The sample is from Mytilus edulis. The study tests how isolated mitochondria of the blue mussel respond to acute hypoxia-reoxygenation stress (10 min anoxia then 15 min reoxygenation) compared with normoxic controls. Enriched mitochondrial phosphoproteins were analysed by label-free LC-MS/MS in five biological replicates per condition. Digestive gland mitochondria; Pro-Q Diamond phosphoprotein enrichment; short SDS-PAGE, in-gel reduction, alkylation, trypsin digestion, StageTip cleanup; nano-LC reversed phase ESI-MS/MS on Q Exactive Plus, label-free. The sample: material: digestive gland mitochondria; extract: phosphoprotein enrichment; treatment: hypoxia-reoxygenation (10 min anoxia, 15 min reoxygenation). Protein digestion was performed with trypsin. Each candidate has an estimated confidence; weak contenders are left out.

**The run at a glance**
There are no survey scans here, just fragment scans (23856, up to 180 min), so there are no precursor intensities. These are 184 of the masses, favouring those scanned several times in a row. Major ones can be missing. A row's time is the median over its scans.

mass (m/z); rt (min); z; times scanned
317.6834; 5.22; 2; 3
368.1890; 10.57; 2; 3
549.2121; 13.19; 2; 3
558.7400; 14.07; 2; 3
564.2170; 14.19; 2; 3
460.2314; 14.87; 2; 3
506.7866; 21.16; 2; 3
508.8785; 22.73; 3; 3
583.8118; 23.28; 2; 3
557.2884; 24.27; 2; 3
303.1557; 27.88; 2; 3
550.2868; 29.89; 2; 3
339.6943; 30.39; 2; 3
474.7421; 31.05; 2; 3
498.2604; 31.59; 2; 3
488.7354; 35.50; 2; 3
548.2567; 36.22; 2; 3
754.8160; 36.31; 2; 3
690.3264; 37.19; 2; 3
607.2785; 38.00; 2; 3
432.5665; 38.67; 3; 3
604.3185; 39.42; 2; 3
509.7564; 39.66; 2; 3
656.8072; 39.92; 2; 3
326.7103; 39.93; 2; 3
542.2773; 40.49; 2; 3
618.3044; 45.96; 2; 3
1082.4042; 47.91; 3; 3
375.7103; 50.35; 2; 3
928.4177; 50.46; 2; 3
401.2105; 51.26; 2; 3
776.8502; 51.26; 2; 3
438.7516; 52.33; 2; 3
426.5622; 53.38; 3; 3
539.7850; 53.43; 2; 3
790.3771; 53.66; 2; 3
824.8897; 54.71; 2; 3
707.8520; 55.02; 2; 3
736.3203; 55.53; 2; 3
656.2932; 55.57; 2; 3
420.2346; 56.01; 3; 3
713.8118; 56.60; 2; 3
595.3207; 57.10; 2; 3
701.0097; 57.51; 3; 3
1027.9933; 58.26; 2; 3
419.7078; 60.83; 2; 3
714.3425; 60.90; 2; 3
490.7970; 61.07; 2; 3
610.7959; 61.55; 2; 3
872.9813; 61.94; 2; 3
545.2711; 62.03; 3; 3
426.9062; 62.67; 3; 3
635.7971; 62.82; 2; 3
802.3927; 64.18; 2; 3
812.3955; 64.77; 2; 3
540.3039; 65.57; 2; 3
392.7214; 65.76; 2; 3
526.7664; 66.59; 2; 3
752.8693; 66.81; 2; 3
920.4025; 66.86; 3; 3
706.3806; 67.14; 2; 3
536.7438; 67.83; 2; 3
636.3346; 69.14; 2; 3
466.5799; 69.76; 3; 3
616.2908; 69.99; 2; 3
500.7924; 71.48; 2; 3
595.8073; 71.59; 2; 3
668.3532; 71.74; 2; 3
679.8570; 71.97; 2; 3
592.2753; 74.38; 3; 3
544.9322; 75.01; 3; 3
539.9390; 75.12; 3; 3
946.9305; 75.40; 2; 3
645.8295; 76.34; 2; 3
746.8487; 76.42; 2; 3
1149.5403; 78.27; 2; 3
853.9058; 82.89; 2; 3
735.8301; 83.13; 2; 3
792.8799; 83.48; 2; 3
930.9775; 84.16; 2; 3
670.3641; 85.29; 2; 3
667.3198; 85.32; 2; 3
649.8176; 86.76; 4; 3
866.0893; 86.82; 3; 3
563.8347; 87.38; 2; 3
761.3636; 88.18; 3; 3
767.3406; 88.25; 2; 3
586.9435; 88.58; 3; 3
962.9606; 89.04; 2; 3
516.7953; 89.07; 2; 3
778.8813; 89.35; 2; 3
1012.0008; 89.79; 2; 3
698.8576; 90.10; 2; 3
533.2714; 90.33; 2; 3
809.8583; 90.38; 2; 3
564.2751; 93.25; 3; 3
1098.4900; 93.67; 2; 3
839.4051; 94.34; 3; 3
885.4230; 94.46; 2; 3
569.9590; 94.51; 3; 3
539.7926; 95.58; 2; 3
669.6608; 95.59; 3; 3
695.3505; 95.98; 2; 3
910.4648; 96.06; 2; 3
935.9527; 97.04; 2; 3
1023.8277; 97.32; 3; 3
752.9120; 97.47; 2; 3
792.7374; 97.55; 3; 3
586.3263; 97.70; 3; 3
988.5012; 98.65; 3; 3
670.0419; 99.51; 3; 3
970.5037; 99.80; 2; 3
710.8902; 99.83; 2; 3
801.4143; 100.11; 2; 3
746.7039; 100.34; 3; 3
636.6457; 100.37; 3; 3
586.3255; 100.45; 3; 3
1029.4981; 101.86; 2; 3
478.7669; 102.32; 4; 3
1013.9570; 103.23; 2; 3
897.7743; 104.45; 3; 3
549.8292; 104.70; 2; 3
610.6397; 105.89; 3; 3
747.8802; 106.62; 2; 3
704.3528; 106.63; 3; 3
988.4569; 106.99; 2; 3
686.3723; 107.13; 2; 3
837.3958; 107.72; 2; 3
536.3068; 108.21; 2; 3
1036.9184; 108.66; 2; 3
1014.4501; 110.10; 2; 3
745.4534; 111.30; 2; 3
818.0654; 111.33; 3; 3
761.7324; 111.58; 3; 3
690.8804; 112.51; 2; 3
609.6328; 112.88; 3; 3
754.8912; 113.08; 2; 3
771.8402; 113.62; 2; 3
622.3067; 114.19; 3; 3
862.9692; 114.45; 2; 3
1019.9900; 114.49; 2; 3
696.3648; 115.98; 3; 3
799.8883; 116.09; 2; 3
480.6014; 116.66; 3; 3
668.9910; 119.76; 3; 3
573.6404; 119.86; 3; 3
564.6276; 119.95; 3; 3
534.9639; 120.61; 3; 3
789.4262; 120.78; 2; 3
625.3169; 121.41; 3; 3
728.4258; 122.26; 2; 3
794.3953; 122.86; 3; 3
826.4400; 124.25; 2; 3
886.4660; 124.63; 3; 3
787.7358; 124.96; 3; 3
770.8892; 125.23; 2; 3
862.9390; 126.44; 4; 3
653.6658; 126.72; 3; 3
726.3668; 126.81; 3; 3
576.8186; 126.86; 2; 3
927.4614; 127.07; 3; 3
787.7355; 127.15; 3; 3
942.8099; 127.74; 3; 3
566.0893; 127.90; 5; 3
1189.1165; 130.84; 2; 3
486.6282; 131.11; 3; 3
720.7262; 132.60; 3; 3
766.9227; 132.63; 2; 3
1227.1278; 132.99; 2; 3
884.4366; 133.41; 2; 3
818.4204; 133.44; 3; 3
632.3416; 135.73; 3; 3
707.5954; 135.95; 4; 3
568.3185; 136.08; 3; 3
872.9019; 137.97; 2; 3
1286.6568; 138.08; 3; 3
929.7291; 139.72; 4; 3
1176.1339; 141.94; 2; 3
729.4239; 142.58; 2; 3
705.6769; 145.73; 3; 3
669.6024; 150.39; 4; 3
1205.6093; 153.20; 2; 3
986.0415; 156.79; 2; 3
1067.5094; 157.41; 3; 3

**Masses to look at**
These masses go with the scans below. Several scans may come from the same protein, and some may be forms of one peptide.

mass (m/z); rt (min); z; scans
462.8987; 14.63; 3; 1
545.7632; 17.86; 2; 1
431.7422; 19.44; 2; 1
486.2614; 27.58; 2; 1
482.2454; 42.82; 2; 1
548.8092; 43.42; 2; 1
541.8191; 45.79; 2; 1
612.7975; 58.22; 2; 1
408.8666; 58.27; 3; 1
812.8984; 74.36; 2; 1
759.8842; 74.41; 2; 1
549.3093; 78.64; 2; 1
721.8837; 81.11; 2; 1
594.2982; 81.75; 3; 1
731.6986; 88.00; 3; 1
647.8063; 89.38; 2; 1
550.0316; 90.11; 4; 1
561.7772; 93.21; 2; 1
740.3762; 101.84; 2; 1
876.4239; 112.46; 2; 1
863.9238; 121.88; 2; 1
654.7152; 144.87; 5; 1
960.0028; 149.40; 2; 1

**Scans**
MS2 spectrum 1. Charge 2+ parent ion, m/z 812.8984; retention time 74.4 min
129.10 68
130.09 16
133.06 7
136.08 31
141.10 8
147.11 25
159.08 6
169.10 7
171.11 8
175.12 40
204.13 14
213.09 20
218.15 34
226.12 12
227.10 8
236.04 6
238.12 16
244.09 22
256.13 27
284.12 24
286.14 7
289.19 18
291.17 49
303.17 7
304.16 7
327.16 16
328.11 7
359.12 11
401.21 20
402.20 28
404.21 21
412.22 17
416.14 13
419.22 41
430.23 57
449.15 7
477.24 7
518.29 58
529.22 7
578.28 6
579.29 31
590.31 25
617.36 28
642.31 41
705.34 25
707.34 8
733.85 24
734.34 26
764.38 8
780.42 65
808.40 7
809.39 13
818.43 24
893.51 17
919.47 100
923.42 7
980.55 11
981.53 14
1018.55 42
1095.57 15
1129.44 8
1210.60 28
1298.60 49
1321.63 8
Candidates: no reliable match

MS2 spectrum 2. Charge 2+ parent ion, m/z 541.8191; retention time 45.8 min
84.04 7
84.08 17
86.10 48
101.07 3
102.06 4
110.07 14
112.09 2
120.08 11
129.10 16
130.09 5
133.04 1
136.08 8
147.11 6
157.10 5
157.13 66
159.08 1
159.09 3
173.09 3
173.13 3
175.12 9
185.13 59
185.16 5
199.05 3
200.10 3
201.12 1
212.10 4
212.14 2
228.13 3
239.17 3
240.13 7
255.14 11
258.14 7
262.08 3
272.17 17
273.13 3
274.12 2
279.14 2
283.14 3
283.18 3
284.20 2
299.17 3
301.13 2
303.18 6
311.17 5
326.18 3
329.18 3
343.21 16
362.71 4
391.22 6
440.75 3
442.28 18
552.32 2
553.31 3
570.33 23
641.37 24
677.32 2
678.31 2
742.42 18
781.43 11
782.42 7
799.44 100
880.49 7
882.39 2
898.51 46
Candidates:
- ALVGTAQVAPR (99%)
Source protein: MMEL1 (MEDL_17309, A0A8S3R7I6)
Fragment ions: 799.44 [y(8)], 157.13 [a(2)], 185.13 [b(2)], 86.10 [imm. L/I], 898.51 [y(9)], 570.33 [y(5)], 742.42 [y(7)], 442.28 [y(4)], 272.17 [y(2)], 129.10 [internal VG-CO], 343.21 [y(3)], 255.14 [y(2)-NH3], 781.43 [y(8)-H2O], 175.12 [y(1)], 880.49 [y(9)-H2O], 84.04 [imm. Q-NH3], 240.13 [internal VGT-H2O], 258.14 [internal VGT], 391.22 [y(8)-H2O^2+], 157.10 [internal VG], 362.71 [y(7)-H2O^2+], 553.31 [y(5)-NH3], 200.10 [internal AQ], 326.18 [y(3)-NH3], 440.75 [y(9)-H2O^2+], 299.17 [internal AQV], 329.18 [internal VGTA], 228.13 [internal QV], 101.07 [imm. Q], 173.09 [internal TA], 284.20 [b(3)], 112.09 [imm. R-NH3], 159.08 [internal GT]

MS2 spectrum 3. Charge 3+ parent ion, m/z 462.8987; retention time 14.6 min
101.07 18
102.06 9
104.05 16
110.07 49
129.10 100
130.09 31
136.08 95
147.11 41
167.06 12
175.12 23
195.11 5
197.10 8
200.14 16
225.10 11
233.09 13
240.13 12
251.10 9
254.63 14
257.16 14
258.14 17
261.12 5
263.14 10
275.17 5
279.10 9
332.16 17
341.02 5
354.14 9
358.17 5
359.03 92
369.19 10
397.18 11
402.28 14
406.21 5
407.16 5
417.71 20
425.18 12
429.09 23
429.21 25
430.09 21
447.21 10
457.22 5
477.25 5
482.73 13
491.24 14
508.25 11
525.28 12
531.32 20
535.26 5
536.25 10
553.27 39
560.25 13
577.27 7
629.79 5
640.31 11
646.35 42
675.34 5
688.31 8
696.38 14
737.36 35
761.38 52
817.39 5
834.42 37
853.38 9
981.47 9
Candidates:
- KAESHPPYAMQK (99%)
Source protein: GHITM (MEDL_16602, A0A8S3R597)
Fragment ions: 129.10 [y(1)-H2O], 136.08 [imm. Y], 110.07 [imm. H], 147.11 [y(1)], 553.27 [b(5)], 834.42 [y(7)], 737.36 [y(6)], 130.09 [y(1)-NH3], 429.21 [internal PPYA], 417.71 [y(7)^2+], 101.07 [imm. Q], 258.14 [y(2)-NH3], 332.16 [internal PYA], 200.14 [b(2)], 104.05 [imm. M], 257.16 [y(2)-H2O], 491.24 [b(9)^2+], 560.25 [internal PPYAM], 482.73 [b(9)-NH3^2+], 425.18 [internal AESH], 525.28 [a(5)], 225.10 [internal SH], 640.31 [y(5)], 369.19 [y(6)^2+], 536.25 [b(5)-NH3], 447.21 [b(8)-NH3^2+], 354.14 [internal ESH], 981.47 [b(9)], 102.06 [imm. E], 688.31 [internal PPYAMQ], 197.10 [internal SH-CO], 195.11 [internal PP], 629.79 [y(11)^2+], 358.17 [internal PPY], 457.22 [precursor-NH3^3+], 406.21 [y(3)], 817.39 [y(7)-NH3], 477.25 [y(4)], 275.17 [y(2)], 535.26 [b(5)-H2O], 261.12 [internal PY]
Likely also present: YDDEVKR/2 at m/z 462.72, with 175.12 [y(1)], 279.10 [b(2)], 402.28 [y(3)], 531.32 [y(4)], 646.35 [y(5)], 761.38 [y(6)]

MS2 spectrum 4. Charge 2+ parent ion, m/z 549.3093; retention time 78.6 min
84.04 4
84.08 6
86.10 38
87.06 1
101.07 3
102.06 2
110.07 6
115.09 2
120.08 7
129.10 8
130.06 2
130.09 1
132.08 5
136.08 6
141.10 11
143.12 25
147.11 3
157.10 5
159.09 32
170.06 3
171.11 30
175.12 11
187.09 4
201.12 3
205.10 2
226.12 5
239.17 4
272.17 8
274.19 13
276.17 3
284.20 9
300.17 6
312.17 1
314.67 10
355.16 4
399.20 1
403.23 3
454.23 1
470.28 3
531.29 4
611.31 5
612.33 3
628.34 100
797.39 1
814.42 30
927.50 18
Candidates:
- AVLWPQEVR (99%)
Source protein: GHITM (MEDL_16602, A0A8S3R597)
Fragment ions: 628.34 [y(5)], 86.10 [imm. L/I], 159.09 [imm. W], 814.42 [y(6)], 171.11 [b(2)], 143.12 [a(2)], 927.50 [y(7)], 274.19 [y(2)], 175.12 [y(1)], 314.67 [y(5)^2+], 284.20 [b(3)], 272.17 [internal LW-CO], 300.17 [internal LW], 611.31 [y(5)-NH3], 226.12 [internal PQ], 531.29 [y(4)], 84.04 [imm. E-H2O], 355.16 [internal PQE], 101.07 [imm. Q], 403.23 [y(3)], 470.28 [b(4)], 102.06 [imm. E], 399.20 [y(6)-NH3^2+], 454.23 [internal PQEV], 797.39 [y(6)-NH3]

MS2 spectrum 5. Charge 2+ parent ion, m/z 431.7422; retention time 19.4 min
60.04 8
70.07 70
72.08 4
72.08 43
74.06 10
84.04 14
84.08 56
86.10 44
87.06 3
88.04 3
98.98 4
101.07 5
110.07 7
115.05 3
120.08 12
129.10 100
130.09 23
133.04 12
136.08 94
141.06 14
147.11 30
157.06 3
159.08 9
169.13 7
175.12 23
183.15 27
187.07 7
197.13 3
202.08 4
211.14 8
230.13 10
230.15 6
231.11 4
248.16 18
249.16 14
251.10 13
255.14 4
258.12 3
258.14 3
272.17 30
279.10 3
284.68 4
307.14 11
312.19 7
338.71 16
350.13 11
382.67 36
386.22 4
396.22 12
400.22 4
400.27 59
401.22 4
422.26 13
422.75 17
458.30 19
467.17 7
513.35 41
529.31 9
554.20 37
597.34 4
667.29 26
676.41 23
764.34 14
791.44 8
Candidates:
- ADYIKPR (99%)
Source protein: MMEL1 (MEDL_17309, A0A8S3R7I6)
Fragment ions: 136.08 [imm. Y], 70.07 [imm. P], 400.27 [y(3)], 84.08 [imm. K-NH3], 86.10 [imm. L/I], 513.35 [y(4)], 272.17 [y(2)], 676.41 [y(5)], 175.12 [y(1)], 338.71 [y(5)^2+], 396.22 [y(6)^2+], 350.13 [b(3)], 159.08 [a(2)], 791.44 [y(6)], 187.07 [b(2)], 255.14 [y(2)-NH3], 88.04 [imm. D]
Likely also present: VPLSC(cam)C(cam)K/2 at m/z 432.21, with 147.11 [y(1)], 197.13 [b(2)], 307.14 [y(2)], 467.17 [y(3)], 554.20 [y(4)], 667.29 [y(5)], 764.34 [y(6)]

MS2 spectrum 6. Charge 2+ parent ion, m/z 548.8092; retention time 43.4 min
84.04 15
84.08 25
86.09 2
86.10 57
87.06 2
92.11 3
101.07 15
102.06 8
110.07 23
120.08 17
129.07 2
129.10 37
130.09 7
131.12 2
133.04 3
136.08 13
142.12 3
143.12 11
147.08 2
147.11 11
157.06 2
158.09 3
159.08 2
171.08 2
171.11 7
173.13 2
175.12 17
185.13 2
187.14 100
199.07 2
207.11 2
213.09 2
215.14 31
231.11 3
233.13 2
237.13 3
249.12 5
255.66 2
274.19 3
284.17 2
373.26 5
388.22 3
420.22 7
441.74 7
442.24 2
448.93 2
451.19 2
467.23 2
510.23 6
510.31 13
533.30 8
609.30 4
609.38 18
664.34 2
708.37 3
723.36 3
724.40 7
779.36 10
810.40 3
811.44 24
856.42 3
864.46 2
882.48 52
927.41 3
Candidates:
- TLASDVHVVR (99%)
Source protein: Vacuolar protein sorting-associated protein 29 (MEDL_41034, A0A8S3TBR9)
Fragment ions: 187.14 [a(2)], 86.10 [imm. L/I], 882.48 [y(8)], 215.14 [b(2)], 811.44 [y(7)], 110.07 [imm. H], 609.38 [y(5)], 175.12 [y(1)], 510.31 [y(4)], 441.74 [y(8)^2+], 373.26 [y(3)], 274.19 [y(2)], 158.09 [y(1)-NH3], 237.13 [internal VH], 864.46 [y(8)-H2O], 185.13 [internal LA], 159.08 [internal AS]

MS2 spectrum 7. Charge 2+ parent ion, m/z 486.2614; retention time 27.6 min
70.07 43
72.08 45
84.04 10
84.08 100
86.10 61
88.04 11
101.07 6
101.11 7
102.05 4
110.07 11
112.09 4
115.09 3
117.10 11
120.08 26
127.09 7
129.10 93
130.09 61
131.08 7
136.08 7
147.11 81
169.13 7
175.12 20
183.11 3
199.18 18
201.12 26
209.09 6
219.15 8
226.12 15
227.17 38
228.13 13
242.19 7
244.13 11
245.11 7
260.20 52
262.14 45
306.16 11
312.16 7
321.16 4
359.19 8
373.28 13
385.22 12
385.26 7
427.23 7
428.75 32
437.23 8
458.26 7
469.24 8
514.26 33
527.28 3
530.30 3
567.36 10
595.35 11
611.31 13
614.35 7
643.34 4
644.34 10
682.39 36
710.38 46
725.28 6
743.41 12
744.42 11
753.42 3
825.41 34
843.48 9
Candidates:
- DLREPVDK (99%)
Source protein: MMEL1 (MEDL_17309, A0A8S3R7I6)
Fragment ions: 84.08 [imm. K-NH3], 129.10 [y(1)-H2O], 147.11 [y(1)], 86.10 [imm. L/I], 130.09 [y(1)-NH3], 710.38 [b(6)], 262.14 [y(2)], 72.08 [imm. V], 70.07 [imm. P], 682.39 [a(6)], 825.41 [b(7)], 514.26 [b(4)], 428.75 [y(7)^2+], 201.12 [a(2)], 611.31 [b(5)], 743.41 [y(6)], 385.22 [b(3)], 306.16 [b(5)^2+], 88.04 [a(1)], 244.13 [y(2)-H2O], 84.04 [imm. E-H2O], 312.16 [internal PVD], 245.11 [y(2)-NH3], 101.11 [imm. K], 458.26 [y(4)], 102.05 [imm. E], 112.09 [imm. R-NH3]

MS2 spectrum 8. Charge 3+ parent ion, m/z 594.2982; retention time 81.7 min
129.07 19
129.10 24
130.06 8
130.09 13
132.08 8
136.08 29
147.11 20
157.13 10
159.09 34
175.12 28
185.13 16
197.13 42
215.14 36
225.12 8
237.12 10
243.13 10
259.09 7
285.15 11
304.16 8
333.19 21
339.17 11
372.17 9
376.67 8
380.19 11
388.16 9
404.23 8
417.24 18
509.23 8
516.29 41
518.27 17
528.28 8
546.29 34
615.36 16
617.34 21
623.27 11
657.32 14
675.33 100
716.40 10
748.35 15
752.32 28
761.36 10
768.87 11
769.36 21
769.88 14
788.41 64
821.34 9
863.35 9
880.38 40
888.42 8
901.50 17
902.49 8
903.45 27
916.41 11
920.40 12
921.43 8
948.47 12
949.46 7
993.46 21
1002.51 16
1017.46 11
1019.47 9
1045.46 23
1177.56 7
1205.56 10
Candidates:
- LEHENEQLIEEIER (99%)
Source protein: carbonic anhydrase (MEDL_55576, A0A8S3UJ55)
Fragment ions: 675.33 [y(5)], 788.41 [y(6)], 880.38 [b(7)], 215.14 [a(2)], 546.29 [y(4)], 175.12 [y(1)], 752.32 [b(6)], 993.46 [b(8)], 417.24 [y(3)], 901.50 [y(7)], 657.32 [y(5)-H2O], 769.88 [y(12)^2+], 623.27 [b(5)], 380.19 [b(3)], 243.13 [b(2)], 761.36 [y(12)-NH3^2+], 863.35 [b(7)-NH3], 509.23 [b(4)], 225.12 [b(2)-H2O], 528.28 [y(4)-H2O], 376.67 [b(6)^2+], 304.16 [y(2)], 259.09 [internal EE]

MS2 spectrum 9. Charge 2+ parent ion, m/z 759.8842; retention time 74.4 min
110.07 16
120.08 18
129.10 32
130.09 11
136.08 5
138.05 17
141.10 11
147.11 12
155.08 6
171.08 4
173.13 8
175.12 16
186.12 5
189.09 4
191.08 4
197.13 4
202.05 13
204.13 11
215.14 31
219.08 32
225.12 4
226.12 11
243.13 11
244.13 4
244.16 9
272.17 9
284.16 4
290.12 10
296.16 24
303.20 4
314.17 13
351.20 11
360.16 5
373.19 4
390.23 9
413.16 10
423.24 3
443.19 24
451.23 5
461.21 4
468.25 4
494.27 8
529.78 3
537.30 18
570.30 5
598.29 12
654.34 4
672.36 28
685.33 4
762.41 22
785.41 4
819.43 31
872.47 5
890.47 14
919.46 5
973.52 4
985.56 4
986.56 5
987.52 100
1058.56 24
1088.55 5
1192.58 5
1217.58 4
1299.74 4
Candidates:
- EIAM(ox)APAGPGAFSVGK (99%)
Source protein: GHITM (MEDL_16602, A0A8S3R597)
Fragment ions: 987.52 [y(11)], 219.08 [internal AM(ox)], 129.10 [y(1)-H2O], 819.43 [y(9)], 215.14 [a(2)], 1058.56 [y(12)], 443.19 [b(4)-H2O], 296.16 [b(3)-H2O], 762.41 [y(8)], 120.08 [imm. F], 537.30 [y(5)], 890.47 [y(10)], 314.17 [b(3)], 147.11 [y(1)], 204.13 [y(2)], 243.13 [b(2)], 130.09 [y(1)-NH3], 226.12 [internal PAG], 290.12 [internal AM(ox)A], 390.23 [y(4)], 494.27 [y(11)^2+], 155.08 [internal GP], 451.23 [internal PAGPGA], 186.12 [y(2)-H2O], 244.13 [internal SVG], 303.20 [y(3)], 191.08 [internal AM(ox)-CO], 461.21 [b(4)], 373.19 [internal PGAF], 225.12 [b(2)-H2O], 529.78 [y(12)^2+]

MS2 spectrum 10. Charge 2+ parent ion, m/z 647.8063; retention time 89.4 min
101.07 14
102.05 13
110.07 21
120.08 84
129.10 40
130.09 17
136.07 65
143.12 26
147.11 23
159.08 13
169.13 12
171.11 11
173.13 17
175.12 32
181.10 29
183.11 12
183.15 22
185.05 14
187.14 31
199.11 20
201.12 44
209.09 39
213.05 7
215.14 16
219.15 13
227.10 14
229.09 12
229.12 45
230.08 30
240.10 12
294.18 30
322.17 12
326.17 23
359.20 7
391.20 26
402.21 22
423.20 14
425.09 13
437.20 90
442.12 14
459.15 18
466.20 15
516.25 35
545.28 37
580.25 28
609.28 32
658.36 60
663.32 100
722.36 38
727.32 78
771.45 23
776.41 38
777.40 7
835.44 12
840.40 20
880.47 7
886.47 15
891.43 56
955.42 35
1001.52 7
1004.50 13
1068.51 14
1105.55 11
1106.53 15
Candidates:
- EPIDIFNGM(ox)SR (99%)
Source protein: LSC2 (MEDL_37674, A0A8S3T1M2)
Fragment ions: 663.32 [y(6)-CH4SO], 437.20 [b(4)-H2O], 120.08 [imm. F], 727.32 [y(6)], 891.43 [y(8)-CH4SO], 209.09 [b(2)-H2O], 776.41 [y(7)-CH4SO], 516.25 [y(5)-CH4SO], 955.42 [y(8)], 175.12 [y(1)], 580.25 [y(5)], 326.17 [internal PID], 402.21 [y(4)-CH4SO], 840.40 [y(7)], 199.11 [a(2)], 466.20 [y(4)], 1068.51 [y(9)], 227.10 [b(2)], 102.05 [a(1)], 322.17 [b(3)-H2O]
Likely also present: DNNDILWM(ox)TR/2 at m/z 647.30, with 230.08 [b(2)], 423.20 [y(3)], 459.15 [b(4)], 609.28 [y(4)], 722.36 [y(5)], 835.44 [y(6)]

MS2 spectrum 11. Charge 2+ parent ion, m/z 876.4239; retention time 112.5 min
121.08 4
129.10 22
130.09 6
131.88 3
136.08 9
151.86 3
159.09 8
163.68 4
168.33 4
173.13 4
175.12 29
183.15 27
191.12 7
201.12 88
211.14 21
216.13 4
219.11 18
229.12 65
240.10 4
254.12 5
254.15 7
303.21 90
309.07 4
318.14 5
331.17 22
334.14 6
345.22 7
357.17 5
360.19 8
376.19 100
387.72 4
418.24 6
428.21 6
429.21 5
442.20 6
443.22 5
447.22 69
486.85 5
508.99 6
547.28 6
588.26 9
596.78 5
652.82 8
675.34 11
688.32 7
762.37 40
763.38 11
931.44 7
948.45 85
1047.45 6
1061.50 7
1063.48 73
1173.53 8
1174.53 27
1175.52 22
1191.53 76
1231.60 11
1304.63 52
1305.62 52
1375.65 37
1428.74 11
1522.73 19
Candidates:
- DIFALQDWSQEDKR at M+1 (99%)
Source protein: LSC2 (MEDL_37674, A0A8S3T1M2)
Fragment ions: 376.19 [b(3)], 303.21 [y(2)], 201.12 [a(2)], 948.45 [y(7)], 1191.53 [y(9)], 1063.48 [y(8)], 447.22 [b(4)], 229.12 [b(2)], 1304.63 [y(10)], 762.37 [y(6)], 1375.65 [y(11)], 175.12 [y(1)], 1174.53 [y(9)-NH3], 1522.73 [y(12)], 219.11 [internal FA], 675.34 [y(5)], 159.09 [imm. W], 652.82 [y(10)^2+], 1173.53 [y(9)-H2O], 191.12 [internal FA-CO], 931.44 [y(7)-NH3], 688.32 [y(11)^2+], 418.24 [y(3)], 428.21 [internal ALQD], 547.28 [y(4)], 429.21 [b(4)-H2O], 357.17 [internal LQD]

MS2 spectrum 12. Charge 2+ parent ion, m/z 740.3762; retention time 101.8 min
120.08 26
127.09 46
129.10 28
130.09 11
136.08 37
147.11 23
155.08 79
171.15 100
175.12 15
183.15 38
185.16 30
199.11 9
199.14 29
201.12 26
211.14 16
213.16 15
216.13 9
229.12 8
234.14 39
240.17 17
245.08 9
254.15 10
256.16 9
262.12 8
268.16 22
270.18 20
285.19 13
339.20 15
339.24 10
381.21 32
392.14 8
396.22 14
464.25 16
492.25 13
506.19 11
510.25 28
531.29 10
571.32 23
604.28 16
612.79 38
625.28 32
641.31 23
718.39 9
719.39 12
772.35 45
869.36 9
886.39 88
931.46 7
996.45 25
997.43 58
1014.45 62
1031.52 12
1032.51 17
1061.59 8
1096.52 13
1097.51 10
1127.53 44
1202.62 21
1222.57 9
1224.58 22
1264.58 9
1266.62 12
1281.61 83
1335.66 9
Candidates:
- VVGPLQNFDEFSK (99%)
Source protein: MMEL1 (MEDL_17309, A0A8S3R7I6)
Fragment ions: 171.15 [a(2)], 886.39 [y(7)], 1281.61 [y(11)], 155.08 [internal GP], 1014.45 [y(8)], 997.43 [y(8)-NH3], 127.09 [internal GP-CO], 772.35 [y(6)], 1127.53 [y(9)], 234.14 [y(2)], 612.79 [y(10)^2+], 183.15 [internal PL-CO], 381.21 [y(3)], 625.28 [y(5)], 199.14 [b(2)], 510.25 [y(4)], 129.10 [y(1)-H2O], 120.08 [imm. F], 996.45 [y(8)-H2O], 147.11 [y(1)], 641.31 [y(11)^2+], 268.16 [internal GPL], 1224.58 [y(10)], 211.14 [internal PL], 604.28 [y(10)-NH3^2+], 339.20 [internal PLQ], 396.22 [internal GPLQ], 492.25 [y(4)-H2O], 130.09 [y(1)-NH3], 506.19 [internal NFDE], 254.15 [internal VGP], 216.13 [y(2)-H2O], 245.08 [internal DE], 869.36 [y(7)-NH3], 256.16 [b(3)], 1264.58 [y(11)-NH3], 392.14 [internal FDE], 262.12 [internal NF]

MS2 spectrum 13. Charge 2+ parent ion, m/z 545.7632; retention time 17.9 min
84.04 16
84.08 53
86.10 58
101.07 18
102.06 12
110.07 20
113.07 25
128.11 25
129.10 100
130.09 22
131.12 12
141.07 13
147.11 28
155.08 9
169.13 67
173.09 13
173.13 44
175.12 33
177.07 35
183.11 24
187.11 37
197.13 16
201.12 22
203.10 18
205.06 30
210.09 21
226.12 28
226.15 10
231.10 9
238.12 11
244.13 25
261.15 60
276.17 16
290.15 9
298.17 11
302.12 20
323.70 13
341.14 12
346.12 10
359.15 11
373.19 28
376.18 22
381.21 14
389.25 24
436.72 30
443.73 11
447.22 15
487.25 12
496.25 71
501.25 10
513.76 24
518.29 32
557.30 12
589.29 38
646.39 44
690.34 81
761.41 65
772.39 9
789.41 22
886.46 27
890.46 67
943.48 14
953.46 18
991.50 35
Candidates:
- M(ox)GPVTAAADNK (99%)
Source protein: RAB1A (MEDL_18719, A0A8S3RBN7)
Fragment ions: 129.10 [y(1)-H2O], 690.34 [y(7)], 261.15 [y(2)], 84.08 [imm. K-NH3], 589.29 [y(6)], 177.07 [a(2)], 205.06 [b(2)], 147.11 [y(1)], 886.46 [y(9)], 244.13 [y(2)-NH3], 513.76 [precursor-CH4SO^2+], 376.18 [y(3)], 130.09 [y(1)-NH3], 789.41 [y(8)], 302.12 [b(3)], 447.22 [y(4)], 943.48 [y(10)], 141.07 [b(2)-CH4SO], 443.73 [y(9)^2+], 359.15 [y(3)-NH3], 298.17 [internal PVT], 238.12 [b(3)-CH4SO]

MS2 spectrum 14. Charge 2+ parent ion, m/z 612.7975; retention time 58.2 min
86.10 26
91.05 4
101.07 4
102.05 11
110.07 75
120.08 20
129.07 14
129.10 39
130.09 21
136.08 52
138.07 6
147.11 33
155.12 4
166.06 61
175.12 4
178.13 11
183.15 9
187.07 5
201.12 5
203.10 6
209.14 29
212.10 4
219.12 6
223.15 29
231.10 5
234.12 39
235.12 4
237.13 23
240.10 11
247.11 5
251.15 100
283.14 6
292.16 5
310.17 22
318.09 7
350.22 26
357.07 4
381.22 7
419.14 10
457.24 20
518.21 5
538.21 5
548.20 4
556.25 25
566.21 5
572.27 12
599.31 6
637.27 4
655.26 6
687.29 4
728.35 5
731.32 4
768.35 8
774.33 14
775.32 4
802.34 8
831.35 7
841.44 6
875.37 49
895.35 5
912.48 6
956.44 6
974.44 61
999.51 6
Candidates:
- IHVTSDDFYK (99%)
Source protein: MMEL1 (MEDL_17309, A0A8S3R7I6)
Fragment ions: 251.15 [b(2)], 110.07 [imm. H], 974.44 [y(8)], 136.08 [imm. Y], 875.37 [y(7)], 129.10 [y(1)-H2O], 147.11 [y(1)], 223.15 [a(2)], 209.14 [internal HV-CO], 350.22 [b(3)], 86.10 [imm. L/I], 556.25 [y(9)^2+], 237.13 [internal HV], 310.17 [y(2)], 130.09 [y(1)-NH3], 120.08 [imm. F], 457.24 [y(3)], 774.33 [y(6)], 572.27 [y(4)], 419.14 [internal TSDD], 768.35 [b(7)], 318.09 [internal SDD], 956.44 [y(8)-H2O], 201.12 [internal VT], 292.16 [y(2)-H2O], 687.29 [y(5)]
Likely also present: EQTEGEYSALEHESVK/3 at m/z 612.61, with 599.31 [y(5)], 728.35 [y(6)], 841.44 [y(7)], 912.48 [y(8)], 999.51 [y(9)]

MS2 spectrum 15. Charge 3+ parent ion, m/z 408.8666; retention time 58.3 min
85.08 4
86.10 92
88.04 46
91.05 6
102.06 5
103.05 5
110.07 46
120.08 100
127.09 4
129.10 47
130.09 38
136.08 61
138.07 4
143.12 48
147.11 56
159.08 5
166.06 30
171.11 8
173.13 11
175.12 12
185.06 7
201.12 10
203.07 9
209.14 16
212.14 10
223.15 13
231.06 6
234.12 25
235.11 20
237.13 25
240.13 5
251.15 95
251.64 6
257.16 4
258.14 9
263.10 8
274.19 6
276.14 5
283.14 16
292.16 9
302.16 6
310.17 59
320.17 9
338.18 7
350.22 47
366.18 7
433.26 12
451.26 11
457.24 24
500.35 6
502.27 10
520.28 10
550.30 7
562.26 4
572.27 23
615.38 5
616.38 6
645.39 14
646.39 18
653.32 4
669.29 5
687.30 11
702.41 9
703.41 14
Same neutral mass as scan 14, at another charge and at about the same time. The peaks in common include scan 14's b(2), b(3), y(1), y(2), y(3), y(4) and y(5).
Candidates:
- IHVTSDDFYK (99%)
Source protein: MMEL1 (MEDL_17309, A0A8S3R7I6)
Fragment ions: 120.08 [imm. F], 251.15 [b(2)], 86.10 [imm. L/I], 136.08 [imm. Y], 310.17 [y(2)], 147.11 [y(1)], 350.22 [b(3)], 129.10 [y(1)-H2O], 110.07 [imm. H], 88.04 [imm. D], 130.09 [y(1)-NH3], 237.13 [internal HV], 457.24 [y(3)], 572.27 [y(4)], 235.11 [internal DF-CO], 209.14 [internal HV-CO], 223.15 [a(2)], 433.26 [b(4)-H2O], 173.13 [internal VT-CO], 687.30 [y(5)], 451.26 [b(4)], 201.12 [internal VT], 520.28 [b(5)-H2O], 292.16 [y(2)-H2O], 320.17 [internal HVT-H2O], 203.07 [internal SD], 263.10 [internal DF], 185.06 [internal SD-H2O], 338.18 [internal HVT], 231.06 [internal DD], 669.29 [y(5)-H2O], 653.32 [b(6)]

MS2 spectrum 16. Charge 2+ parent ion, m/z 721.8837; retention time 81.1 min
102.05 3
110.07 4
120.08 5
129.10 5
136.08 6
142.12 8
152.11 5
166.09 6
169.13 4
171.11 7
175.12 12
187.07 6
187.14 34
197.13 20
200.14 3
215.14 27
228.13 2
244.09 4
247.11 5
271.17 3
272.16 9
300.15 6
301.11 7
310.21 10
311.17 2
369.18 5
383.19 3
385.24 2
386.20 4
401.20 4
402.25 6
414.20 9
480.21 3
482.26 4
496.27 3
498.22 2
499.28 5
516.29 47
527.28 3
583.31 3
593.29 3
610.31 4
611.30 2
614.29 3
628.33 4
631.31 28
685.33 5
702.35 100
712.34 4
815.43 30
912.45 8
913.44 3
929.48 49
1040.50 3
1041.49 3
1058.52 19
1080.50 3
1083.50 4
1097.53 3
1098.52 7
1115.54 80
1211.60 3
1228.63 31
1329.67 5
Candidates:
- LTLGENIADNGGIR (99%)
Source protein: MMEL1 (MEDL_17309, A0A8S3R7I6)
Fragment ions: 702.35 [y(7)], 1115.54 [y(11)], 929.48 [y(9)], 516.29 [y(5)], 187.14 [a(2)], 1228.63 [y(12)], 815.43 [y(8)], 631.31 [y(6)], 215.14 [b(2)], 197.13 [b(2)-H2O], 1058.52 [y(10)], 175.12 [y(1)], 310.21 [b(3)-H2O], 272.16 [internal TLG], 414.20 [internal LGEN], 912.45 [y(9)-NH3], 301.11 [internal GEN], 1098.52 [y(11)-NH3], 171.11 [internal LG], 300.15 [internal LGE], 187.07 [internal GE], 402.25 [y(4)], 1329.67 [y(13)], 685.33 [y(7)-NH3], 401.20 [internal TLGE], 610.31 [b(6)-H2O], 244.09 [internal EN], 628.33 [b(6)], 200.14 [internal NI-CO], 102.05 [imm. E], 1211.60 [y(12)-NH3], 614.29 [y(6)-NH3], 1041.49 [y(10)-NH3], 496.27 [b(5)-H2O], 271.17 [y(2)-NH3], 1097.53 [y(11)-H2O], 228.13 [internal NI], 611.30 [b(6)-NH3], 385.24 [b(4)]

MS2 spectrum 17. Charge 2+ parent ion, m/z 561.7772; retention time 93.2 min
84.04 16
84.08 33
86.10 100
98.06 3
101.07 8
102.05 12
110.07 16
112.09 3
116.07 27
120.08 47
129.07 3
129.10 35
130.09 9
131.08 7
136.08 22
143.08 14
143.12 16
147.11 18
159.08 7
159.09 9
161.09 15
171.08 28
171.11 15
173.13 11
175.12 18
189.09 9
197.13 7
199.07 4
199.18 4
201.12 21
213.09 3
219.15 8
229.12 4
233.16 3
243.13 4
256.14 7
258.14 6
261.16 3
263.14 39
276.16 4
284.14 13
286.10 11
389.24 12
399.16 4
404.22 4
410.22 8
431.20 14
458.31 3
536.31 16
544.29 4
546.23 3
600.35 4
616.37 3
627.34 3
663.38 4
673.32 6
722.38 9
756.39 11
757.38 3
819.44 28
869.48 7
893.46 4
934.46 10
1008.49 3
Candidates:
- STDPWFLEK (99%)
Source protein: TIR domain-containing protein (MEDL_62846, A0A8S3UYS8)
Fragment ions: 86.10 [imm. L/I], 120.08 [imm. F], 129.10 [y(1)-H2O], 84.08 [imm. K-NH3], 171.08 [b(2)-H2O], 819.44 [y(6)], 147.11 [y(1)], 84.04 [imm. E-H2O], 536.31 [y(4)], 161.09 [a(2)], 431.20 [internal PWF], 284.14 [internal PW], 102.05 [imm. E], 389.24 [y(3)], 286.10 [b(3)-H2O], 934.46 [y(7)], 159.09 [imm. W], 189.09 [b(2)], 722.38 [y(5)], 130.09 [y(1)-NH3], 410.22 [y(6)^2+], 256.14 [internal PW-CO], 258.14 [y(2)-H2O], 399.16 [internal DPW], 276.16 [y(2)], 544.29 [internal PWFL], 243.13 [internal LE], 546.23 [internal DPWF], 213.09 [internal DP], 233.16 [internal FL-CO], 261.16 [internal FL]

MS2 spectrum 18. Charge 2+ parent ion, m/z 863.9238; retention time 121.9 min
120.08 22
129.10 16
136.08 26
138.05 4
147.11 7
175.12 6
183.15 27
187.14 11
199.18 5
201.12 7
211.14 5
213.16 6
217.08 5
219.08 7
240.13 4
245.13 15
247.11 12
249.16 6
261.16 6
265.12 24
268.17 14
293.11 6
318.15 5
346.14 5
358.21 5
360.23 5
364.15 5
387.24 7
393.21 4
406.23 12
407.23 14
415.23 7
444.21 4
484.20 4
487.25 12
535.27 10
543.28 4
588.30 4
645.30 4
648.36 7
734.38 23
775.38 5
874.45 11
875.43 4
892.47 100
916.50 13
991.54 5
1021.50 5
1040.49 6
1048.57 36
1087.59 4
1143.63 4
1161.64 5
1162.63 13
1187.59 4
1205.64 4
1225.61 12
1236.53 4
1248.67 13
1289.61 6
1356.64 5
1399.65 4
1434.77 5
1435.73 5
Candidates:
- EYADSLGVPFLETSAK (90%)
Source protein: RAB1A (MEDL_18719, A0A8S3RBN7)
Fragment ions: 892.47 [y(8)], 1048.57 [y(10)], 136.08 [imm. Y], 265.12 [a(2)], 120.08 [imm. F], 129.10 [y(1)-H2O], 245.13 [internal PF], 1248.67 [y(12)], 406.23 [y(4)], 487.25 [internal PFLE], 874.45 [y(8)-H2O], 535.27 [y(5)], 201.12 [y(2)-NH3], 648.36 [y(6)], 147.11 [y(1)], 293.11 [b(2)], 991.54 [y(9)], 1161.64 [y(11)], 358.21 [internal PFL], 346.14 [b(3)-H2O], 364.15 [b(3)], 588.30 [internal PFLET], 1143.63 [y(11)-H2O], 875.43 [y(8)-NH3]

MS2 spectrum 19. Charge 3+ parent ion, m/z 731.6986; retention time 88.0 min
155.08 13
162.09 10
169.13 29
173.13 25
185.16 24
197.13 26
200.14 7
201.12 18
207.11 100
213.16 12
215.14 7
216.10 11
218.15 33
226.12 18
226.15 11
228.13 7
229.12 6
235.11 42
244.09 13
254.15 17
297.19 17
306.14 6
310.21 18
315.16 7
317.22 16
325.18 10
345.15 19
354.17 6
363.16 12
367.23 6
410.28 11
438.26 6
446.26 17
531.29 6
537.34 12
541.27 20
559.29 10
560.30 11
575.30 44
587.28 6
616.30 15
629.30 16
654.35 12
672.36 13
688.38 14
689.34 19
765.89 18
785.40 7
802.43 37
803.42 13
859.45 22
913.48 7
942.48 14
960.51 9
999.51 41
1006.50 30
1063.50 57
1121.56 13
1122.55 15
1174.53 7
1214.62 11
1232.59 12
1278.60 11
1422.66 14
Candidates:
- SFAGPVLVGSSQGGM(ox)NIEEVAK (99%)
Source protein: LSC2 (MEDL_37674, A0A8S3T1M2)
Fragment ions: 207.11 [a(2)], 1063.50 [y(10)], 575.30 [y(5)], 235.11 [b(2)], 999.51 [y(10)-CH4SO], 802.43 [y(7)], 218.15 [y(2)], 1006.50 [y(9)], 169.13 [internal PV-CO], 197.13 [internal PV], 185.16 [internal VL-CO], 541.27 [b(6)-H2O], 345.15 [b(4)-H2O], 201.12 [y(2)-NH3], 226.12 [internal AGP], 310.21 [internal PVL], 446.26 [y(4)], 254.15 [internal GPV], 317.22 [y(3)], 1422.66 [y(14)], 688.38 [y(6)], 942.48 [y(9)-CH4SO], 672.36 [b(7)], 155.08 [internal GP], 654.35 [b(7)-H2O], 213.16 [internal VL], 363.16 [b(4)], 1278.60 [y(12)], 216.10 [internal SQ], 325.18 [internal AGPV], 559.29 [b(6)], 200.14 [y(2)-H2O], 1174.53 [y(11)-NH3], 785.40 [y(7)-NH3], 228.13 [internal NI], 306.14 [b(3)], 531.29 [a(6)], 367.23 [internal GPVL], 229.12 [internal EV], 587.28 [y(11)-H2O^2+]

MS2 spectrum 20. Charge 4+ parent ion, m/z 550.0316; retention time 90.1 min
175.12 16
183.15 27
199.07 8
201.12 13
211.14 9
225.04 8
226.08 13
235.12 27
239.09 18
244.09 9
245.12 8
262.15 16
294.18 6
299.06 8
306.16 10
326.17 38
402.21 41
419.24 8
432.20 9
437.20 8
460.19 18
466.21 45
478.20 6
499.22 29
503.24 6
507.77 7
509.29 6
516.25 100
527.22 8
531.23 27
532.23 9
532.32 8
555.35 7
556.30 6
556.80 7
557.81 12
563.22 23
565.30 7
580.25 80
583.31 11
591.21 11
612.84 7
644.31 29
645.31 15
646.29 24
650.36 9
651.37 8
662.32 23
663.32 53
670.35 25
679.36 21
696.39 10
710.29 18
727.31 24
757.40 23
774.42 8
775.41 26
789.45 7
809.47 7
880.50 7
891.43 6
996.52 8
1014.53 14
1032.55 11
Against scan 10, this peptide measures about 902.50 Da heavier. Shared peaks include scan 10's y(1), y(4), y(5) and y(6).
Candidates:
- ENPHAIIKEPIDIFNGM(ox)SR (99%)
Source protein: LSC2 (MEDL_37674, A0A8S3T1M2)
Fragment ions: 516.25 [y(5)-CH4SO], 580.25 [y(5)], 663.32 [y(6)-CH4SO], 466.21 [y(4)], 402.21 [y(4)-CH4SO], 326.17 [internal PID], 644.31 [b(6)-H2O], 531.23 [b(5)-H2O], 235.12 [internal PH], 183.15 [internal PI-CO], 775.41 [b(7)], 670.35 [b(12)-H2O^2+], 727.31 [y(6)], 563.22 [y(5)-NH3], 757.40 [b(7)-H2O], 662.32 [b(6)], 679.36 [b(12)^2+], 460.19 [b(4)-H2O], 710.29 [y(6)-NH3], 175.12 [y(1)], 262.15 [y(2)], 645.31 [b(6)-NH3], 1014.53 [b(9)-H2O], 226.08 [b(2)-H2O], 1032.55 [b(9)], 306.16 [internal PHA], 244.09 [b(2)], 211.14 [internal PI], 532.32 [internal PHAII], 419.24 [internal PHAI], 245.12 [y(2)-NH3], 507.77 [b(9)-H2O^2+], 556.80 [b(10)-H2O^2+ isotope], 612.84 [b(11)-H2O^2+], 565.30 [b(10)^2+], 478.20 [b(4)], 556.30 [b(10)-H2O^2+], 891.43 [y(8)-CH4SO]

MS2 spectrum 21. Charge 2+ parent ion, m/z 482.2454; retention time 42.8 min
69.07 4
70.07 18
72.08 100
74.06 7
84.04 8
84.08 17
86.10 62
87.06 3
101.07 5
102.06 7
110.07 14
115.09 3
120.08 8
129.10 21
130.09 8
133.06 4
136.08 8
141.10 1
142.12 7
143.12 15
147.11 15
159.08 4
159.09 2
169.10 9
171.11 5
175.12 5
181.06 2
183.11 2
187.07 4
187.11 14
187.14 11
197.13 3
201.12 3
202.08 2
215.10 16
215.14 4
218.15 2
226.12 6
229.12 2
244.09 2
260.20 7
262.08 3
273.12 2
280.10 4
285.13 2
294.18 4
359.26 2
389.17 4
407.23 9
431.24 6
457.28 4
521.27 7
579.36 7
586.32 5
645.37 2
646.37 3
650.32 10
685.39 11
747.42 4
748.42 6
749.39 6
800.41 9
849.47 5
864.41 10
Candidates:
- VDVENM(ox)IK (99%)
Source protein: MMEL1 (MEDL_17309, A0A8S3R7I6)
Fragment ions: 72.08 [imm. V], 86.10 [imm. L/I], 129.10 [y(1)-H2O], 84.08 [imm. K-NH3], 215.10 [b(2)], 147.11 [y(1)], 187.11 [a(2)], 685.39 [y(6)-CH4SO], 650.32 [y(5)], 864.41 [y(7)], 800.41 [y(7)-CH4SO], 407.23 [y(3)], 130.09 [y(1)-NH3], 84.04 [imm. E-H2O], 521.27 [y(4)], 260.20 [y(2)], 102.06 [imm. E], 749.39 [y(6)], 586.32 [y(5)-CH4SO], 457.28 [y(4)-CH4SO], 87.06 [imm. N], 262.08 [internal NM(ox)], 201.12 [internal VE-CO], 229.12 [internal VE], 244.09 [internal EN]

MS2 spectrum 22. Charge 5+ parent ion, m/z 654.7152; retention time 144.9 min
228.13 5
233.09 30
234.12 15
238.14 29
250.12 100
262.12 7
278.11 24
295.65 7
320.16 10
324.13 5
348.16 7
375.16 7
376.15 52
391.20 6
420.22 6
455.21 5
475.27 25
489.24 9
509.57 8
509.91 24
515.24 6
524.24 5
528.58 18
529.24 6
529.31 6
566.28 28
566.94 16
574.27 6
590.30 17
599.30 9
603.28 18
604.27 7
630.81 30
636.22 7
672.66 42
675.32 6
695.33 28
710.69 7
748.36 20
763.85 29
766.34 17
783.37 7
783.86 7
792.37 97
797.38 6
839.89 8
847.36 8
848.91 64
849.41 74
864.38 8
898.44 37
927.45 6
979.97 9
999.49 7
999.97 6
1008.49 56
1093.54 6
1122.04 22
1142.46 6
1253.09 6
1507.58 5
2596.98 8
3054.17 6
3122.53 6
Candidates:
- NYPDYLNFGGIGYVIGHEITHGFDDSGRR (99%)
Source protein: MMEL1 (MEDL_17309, A0A8S3R7I6)
Fragment ions: 250.12 [a(2)], 792.37 [y(14)^2+], 849.41 [y(15)^2+ isotope], 848.91 [y(15)^2+], 1008.49 [y(18)^2+], 376.15 [internal YPD], 672.66 [y(18)^3+], 898.44 [y(16)^2+], 630.81 [y(11)^2+], 238.14 [y(4)^2+], 763.85 [y(13)^2+], 695.33 [y(12)^2+], 566.28 [y(15)^3+], 475.27 [y(4)], 278.11 [b(2)], 1122.04 [y(21)^2+], 748.36 [y(21)^3+], 603.28 [internal PDYLN], 528.58 [y(14)^3+], 766.34 [b(6)], 590.30 [y(5)], 234.12 [internal NF-CO], 320.16 [internal GYV], 489.24 [internal PDYL], 599.30 [y(16)^3+], 979.97 [y(17)^2+], 509.57 [y(13)^3+], 839.89 [y(15)-H2O^2+], 262.12 [internal NF], 999.49 [y(18)-H2O^2+], 636.22 [b(5)-NH3], 375.16 [b(3)], 783.86 [y(14)-NH3^2+], 295.65 [y(5)^2+], 783.37 [y(14)-H2O^2+], 999.97 [y(18)-NH3^2+], 1093.54 [y(20)^2+], 927.45 [y(25)^3+], 391.20 [internal YLN], 797.38 [y(22)^3+], 574.27 [y(10)^2+], 455.21 [y(8)^2+], 324.13 [internal GHE], 228.13 [internal LN]

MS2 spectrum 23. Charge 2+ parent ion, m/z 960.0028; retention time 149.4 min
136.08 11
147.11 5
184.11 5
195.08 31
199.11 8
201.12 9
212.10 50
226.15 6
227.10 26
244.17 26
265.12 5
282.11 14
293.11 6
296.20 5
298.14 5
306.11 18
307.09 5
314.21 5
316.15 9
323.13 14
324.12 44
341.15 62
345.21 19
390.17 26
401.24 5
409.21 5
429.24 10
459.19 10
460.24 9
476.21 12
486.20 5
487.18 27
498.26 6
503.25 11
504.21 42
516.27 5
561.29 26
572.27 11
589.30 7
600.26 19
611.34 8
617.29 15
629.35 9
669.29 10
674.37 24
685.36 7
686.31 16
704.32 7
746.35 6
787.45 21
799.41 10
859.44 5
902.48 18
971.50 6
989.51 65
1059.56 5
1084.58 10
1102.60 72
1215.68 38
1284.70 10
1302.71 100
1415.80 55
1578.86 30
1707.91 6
Candidates:
- NPEYLSLLSDILTDTPK (99%)
Source protein: MMEL1 (MEDL_17309, A0A8S3R7I6)
Fragment ions: 1302.71 [y(12)], 1102.60 [y(10)], 989.51 [y(9)], 341.15 [b(3)], 1415.80 [y(13)], 212.10 [b(2)], 324.12 [b(3)-NH3], 504.21 [b(4)], 1215.68 [y(11)], 195.08 [b(2)-NH3], 1578.86 [y(14)], 487.18 [b(4)-NH3], 561.29 [y(5)], 227.10 [internal PE], 390.17 [internal PEY], 244.17 [y(2)], 674.37 [y(6)], 787.45 [y(7)], 345.21 [y(3)], 600.26 [b(5)-NH3], 902.48 [y(8)], 686.31 [b(6)-H2O], 617.29 [b(5)], 323.13 [b(3)-H2O], 476.21 [a(4)], 503.25 [internal PEYL], 136.08 [imm. Y], 1284.70 [y(12)-H2O], 429.24 [internal LLSD], 1084.58 [y(10)-H2O], 201.12 [internal LS], 460.24 [y(4)], 316.15 [internal LSD], 199.11 [internal TP], 704.32 [b(6)], 589.30 [a(5)], 293.11 [internal EY], 1707.91 [y(15)], 971.50 [y(9)-H2O], 226.15 [y(2)-H2O], 296.20 [internal LSL-H2O], 147.11 [y(1)], 184.11 [a(2)], 298.14 [internal LSD-H2O], 265.12 [internal EY-CO], 401.24 [internal SLLS], 486.20 [b(4)-H2O], 314.21 [internal LSL]

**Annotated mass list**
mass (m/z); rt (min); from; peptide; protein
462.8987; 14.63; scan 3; KAESHPPYAMQK; GHITM (A0A8S3R597)
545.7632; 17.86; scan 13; M(ox)GPVTAAADNK; RAB1A (A0A8S3RBN7)
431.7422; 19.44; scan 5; ADYIKPR; MMEL1 (A0A8S3R7I6)
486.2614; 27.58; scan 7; DLREPVDK; MMEL1 (A0A8S3R7I6)
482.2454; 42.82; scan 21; VDVENM(ox)IK; MMEL1 (A0A8S3R7I6)
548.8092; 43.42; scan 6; TLASDVHVVR; Vacuolar protein sorting-associated protein 29 (A0A8S3TBR9)
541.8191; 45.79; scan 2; ALVGTAQVAPR; MMEL1 (A0A8S3R7I6)
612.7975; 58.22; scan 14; IHVTSDDFYK; MMEL1 (A0A8S3R7I6)
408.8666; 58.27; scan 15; IHVTSDDFYK; MMEL1 (A0A8S3R7I6)
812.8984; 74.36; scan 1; unknown; -
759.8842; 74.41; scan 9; EIAM(ox)APAGPGAFSVGK; GHITM (A0A8S3R597)
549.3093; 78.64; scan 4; AVLWPQEVR; GHITM (A0A8S3R597)
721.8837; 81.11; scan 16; LTLGENIADNGGIR; MMEL1 (A0A8S3R7I6)
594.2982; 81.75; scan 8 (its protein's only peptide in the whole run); LEHENEQLIEEIER; carbonic anhydrase (A0A8S3UJ55) (rests on one peptide)
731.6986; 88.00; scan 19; SFAGPVLVGSSQGGM(ox)NIEEVAK; LSC2 (A0A8S3T1M2)
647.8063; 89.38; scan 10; EPIDIFNGM(ox)SR; LSC2 (A0A8S3T1M2)
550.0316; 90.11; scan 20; ENPHAIIKEPIDIFNGM(ox)SR; LSC2 (A0A8S3T1M2)
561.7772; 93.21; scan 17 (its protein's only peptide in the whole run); STDPWFLEK; TIR domain-containing protein (A0A8S3UYS8) (rests on one peptide)
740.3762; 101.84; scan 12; VVGPLQNFDEFSK; MMEL1 (A0A8S3R7I6)
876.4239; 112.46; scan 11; DIFALQDWSQEDKR at M+1; LSC2 (A0A8S3T1M2)
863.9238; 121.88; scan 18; EYADSLGVPFLETSAK; RAB1A (A0A8S3RBN7)
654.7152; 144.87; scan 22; NYPDYLNFGGIGYVIGHEITHGFDDSGRR; MMEL1 (A0A8S3R7I6)
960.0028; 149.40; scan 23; NPEYLSLLSDILTDTPK; MMEL1 (A0A8S3R7I6)

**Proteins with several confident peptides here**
- Scans 2, 5, 7, 12, 14, 15, 16, 21, 22 and 23: 9 peptides of MMEL1 (MEDL_17309, A0A8S3R7I6). These scans cover residues 372-388, 421-431, 462-469, 497-503, 523-532, 548-555, 591-619, 665-678 and 744-756 of its 776 residues.
- Scans 3, 4 and 9: 3 peptides of GHITM (MEDL_16602, A0A8S3R597). These scans cover residues 59-74, 105-113 and 260-271 of its 304 residues.
- Scans 10, 11, 19 and 20: 4 peptides of LSC2 (MEDL_37674, A0A8S3T1M2). These scans cover residues 165-205 and 282-295 of its 422 residues.
- Scans 13 and 18: 2 peptides of RAB1A (MEDL_18719, A0A8S3RBN7). These scans cover residues 138-153 and 173-183 of its 202 residues.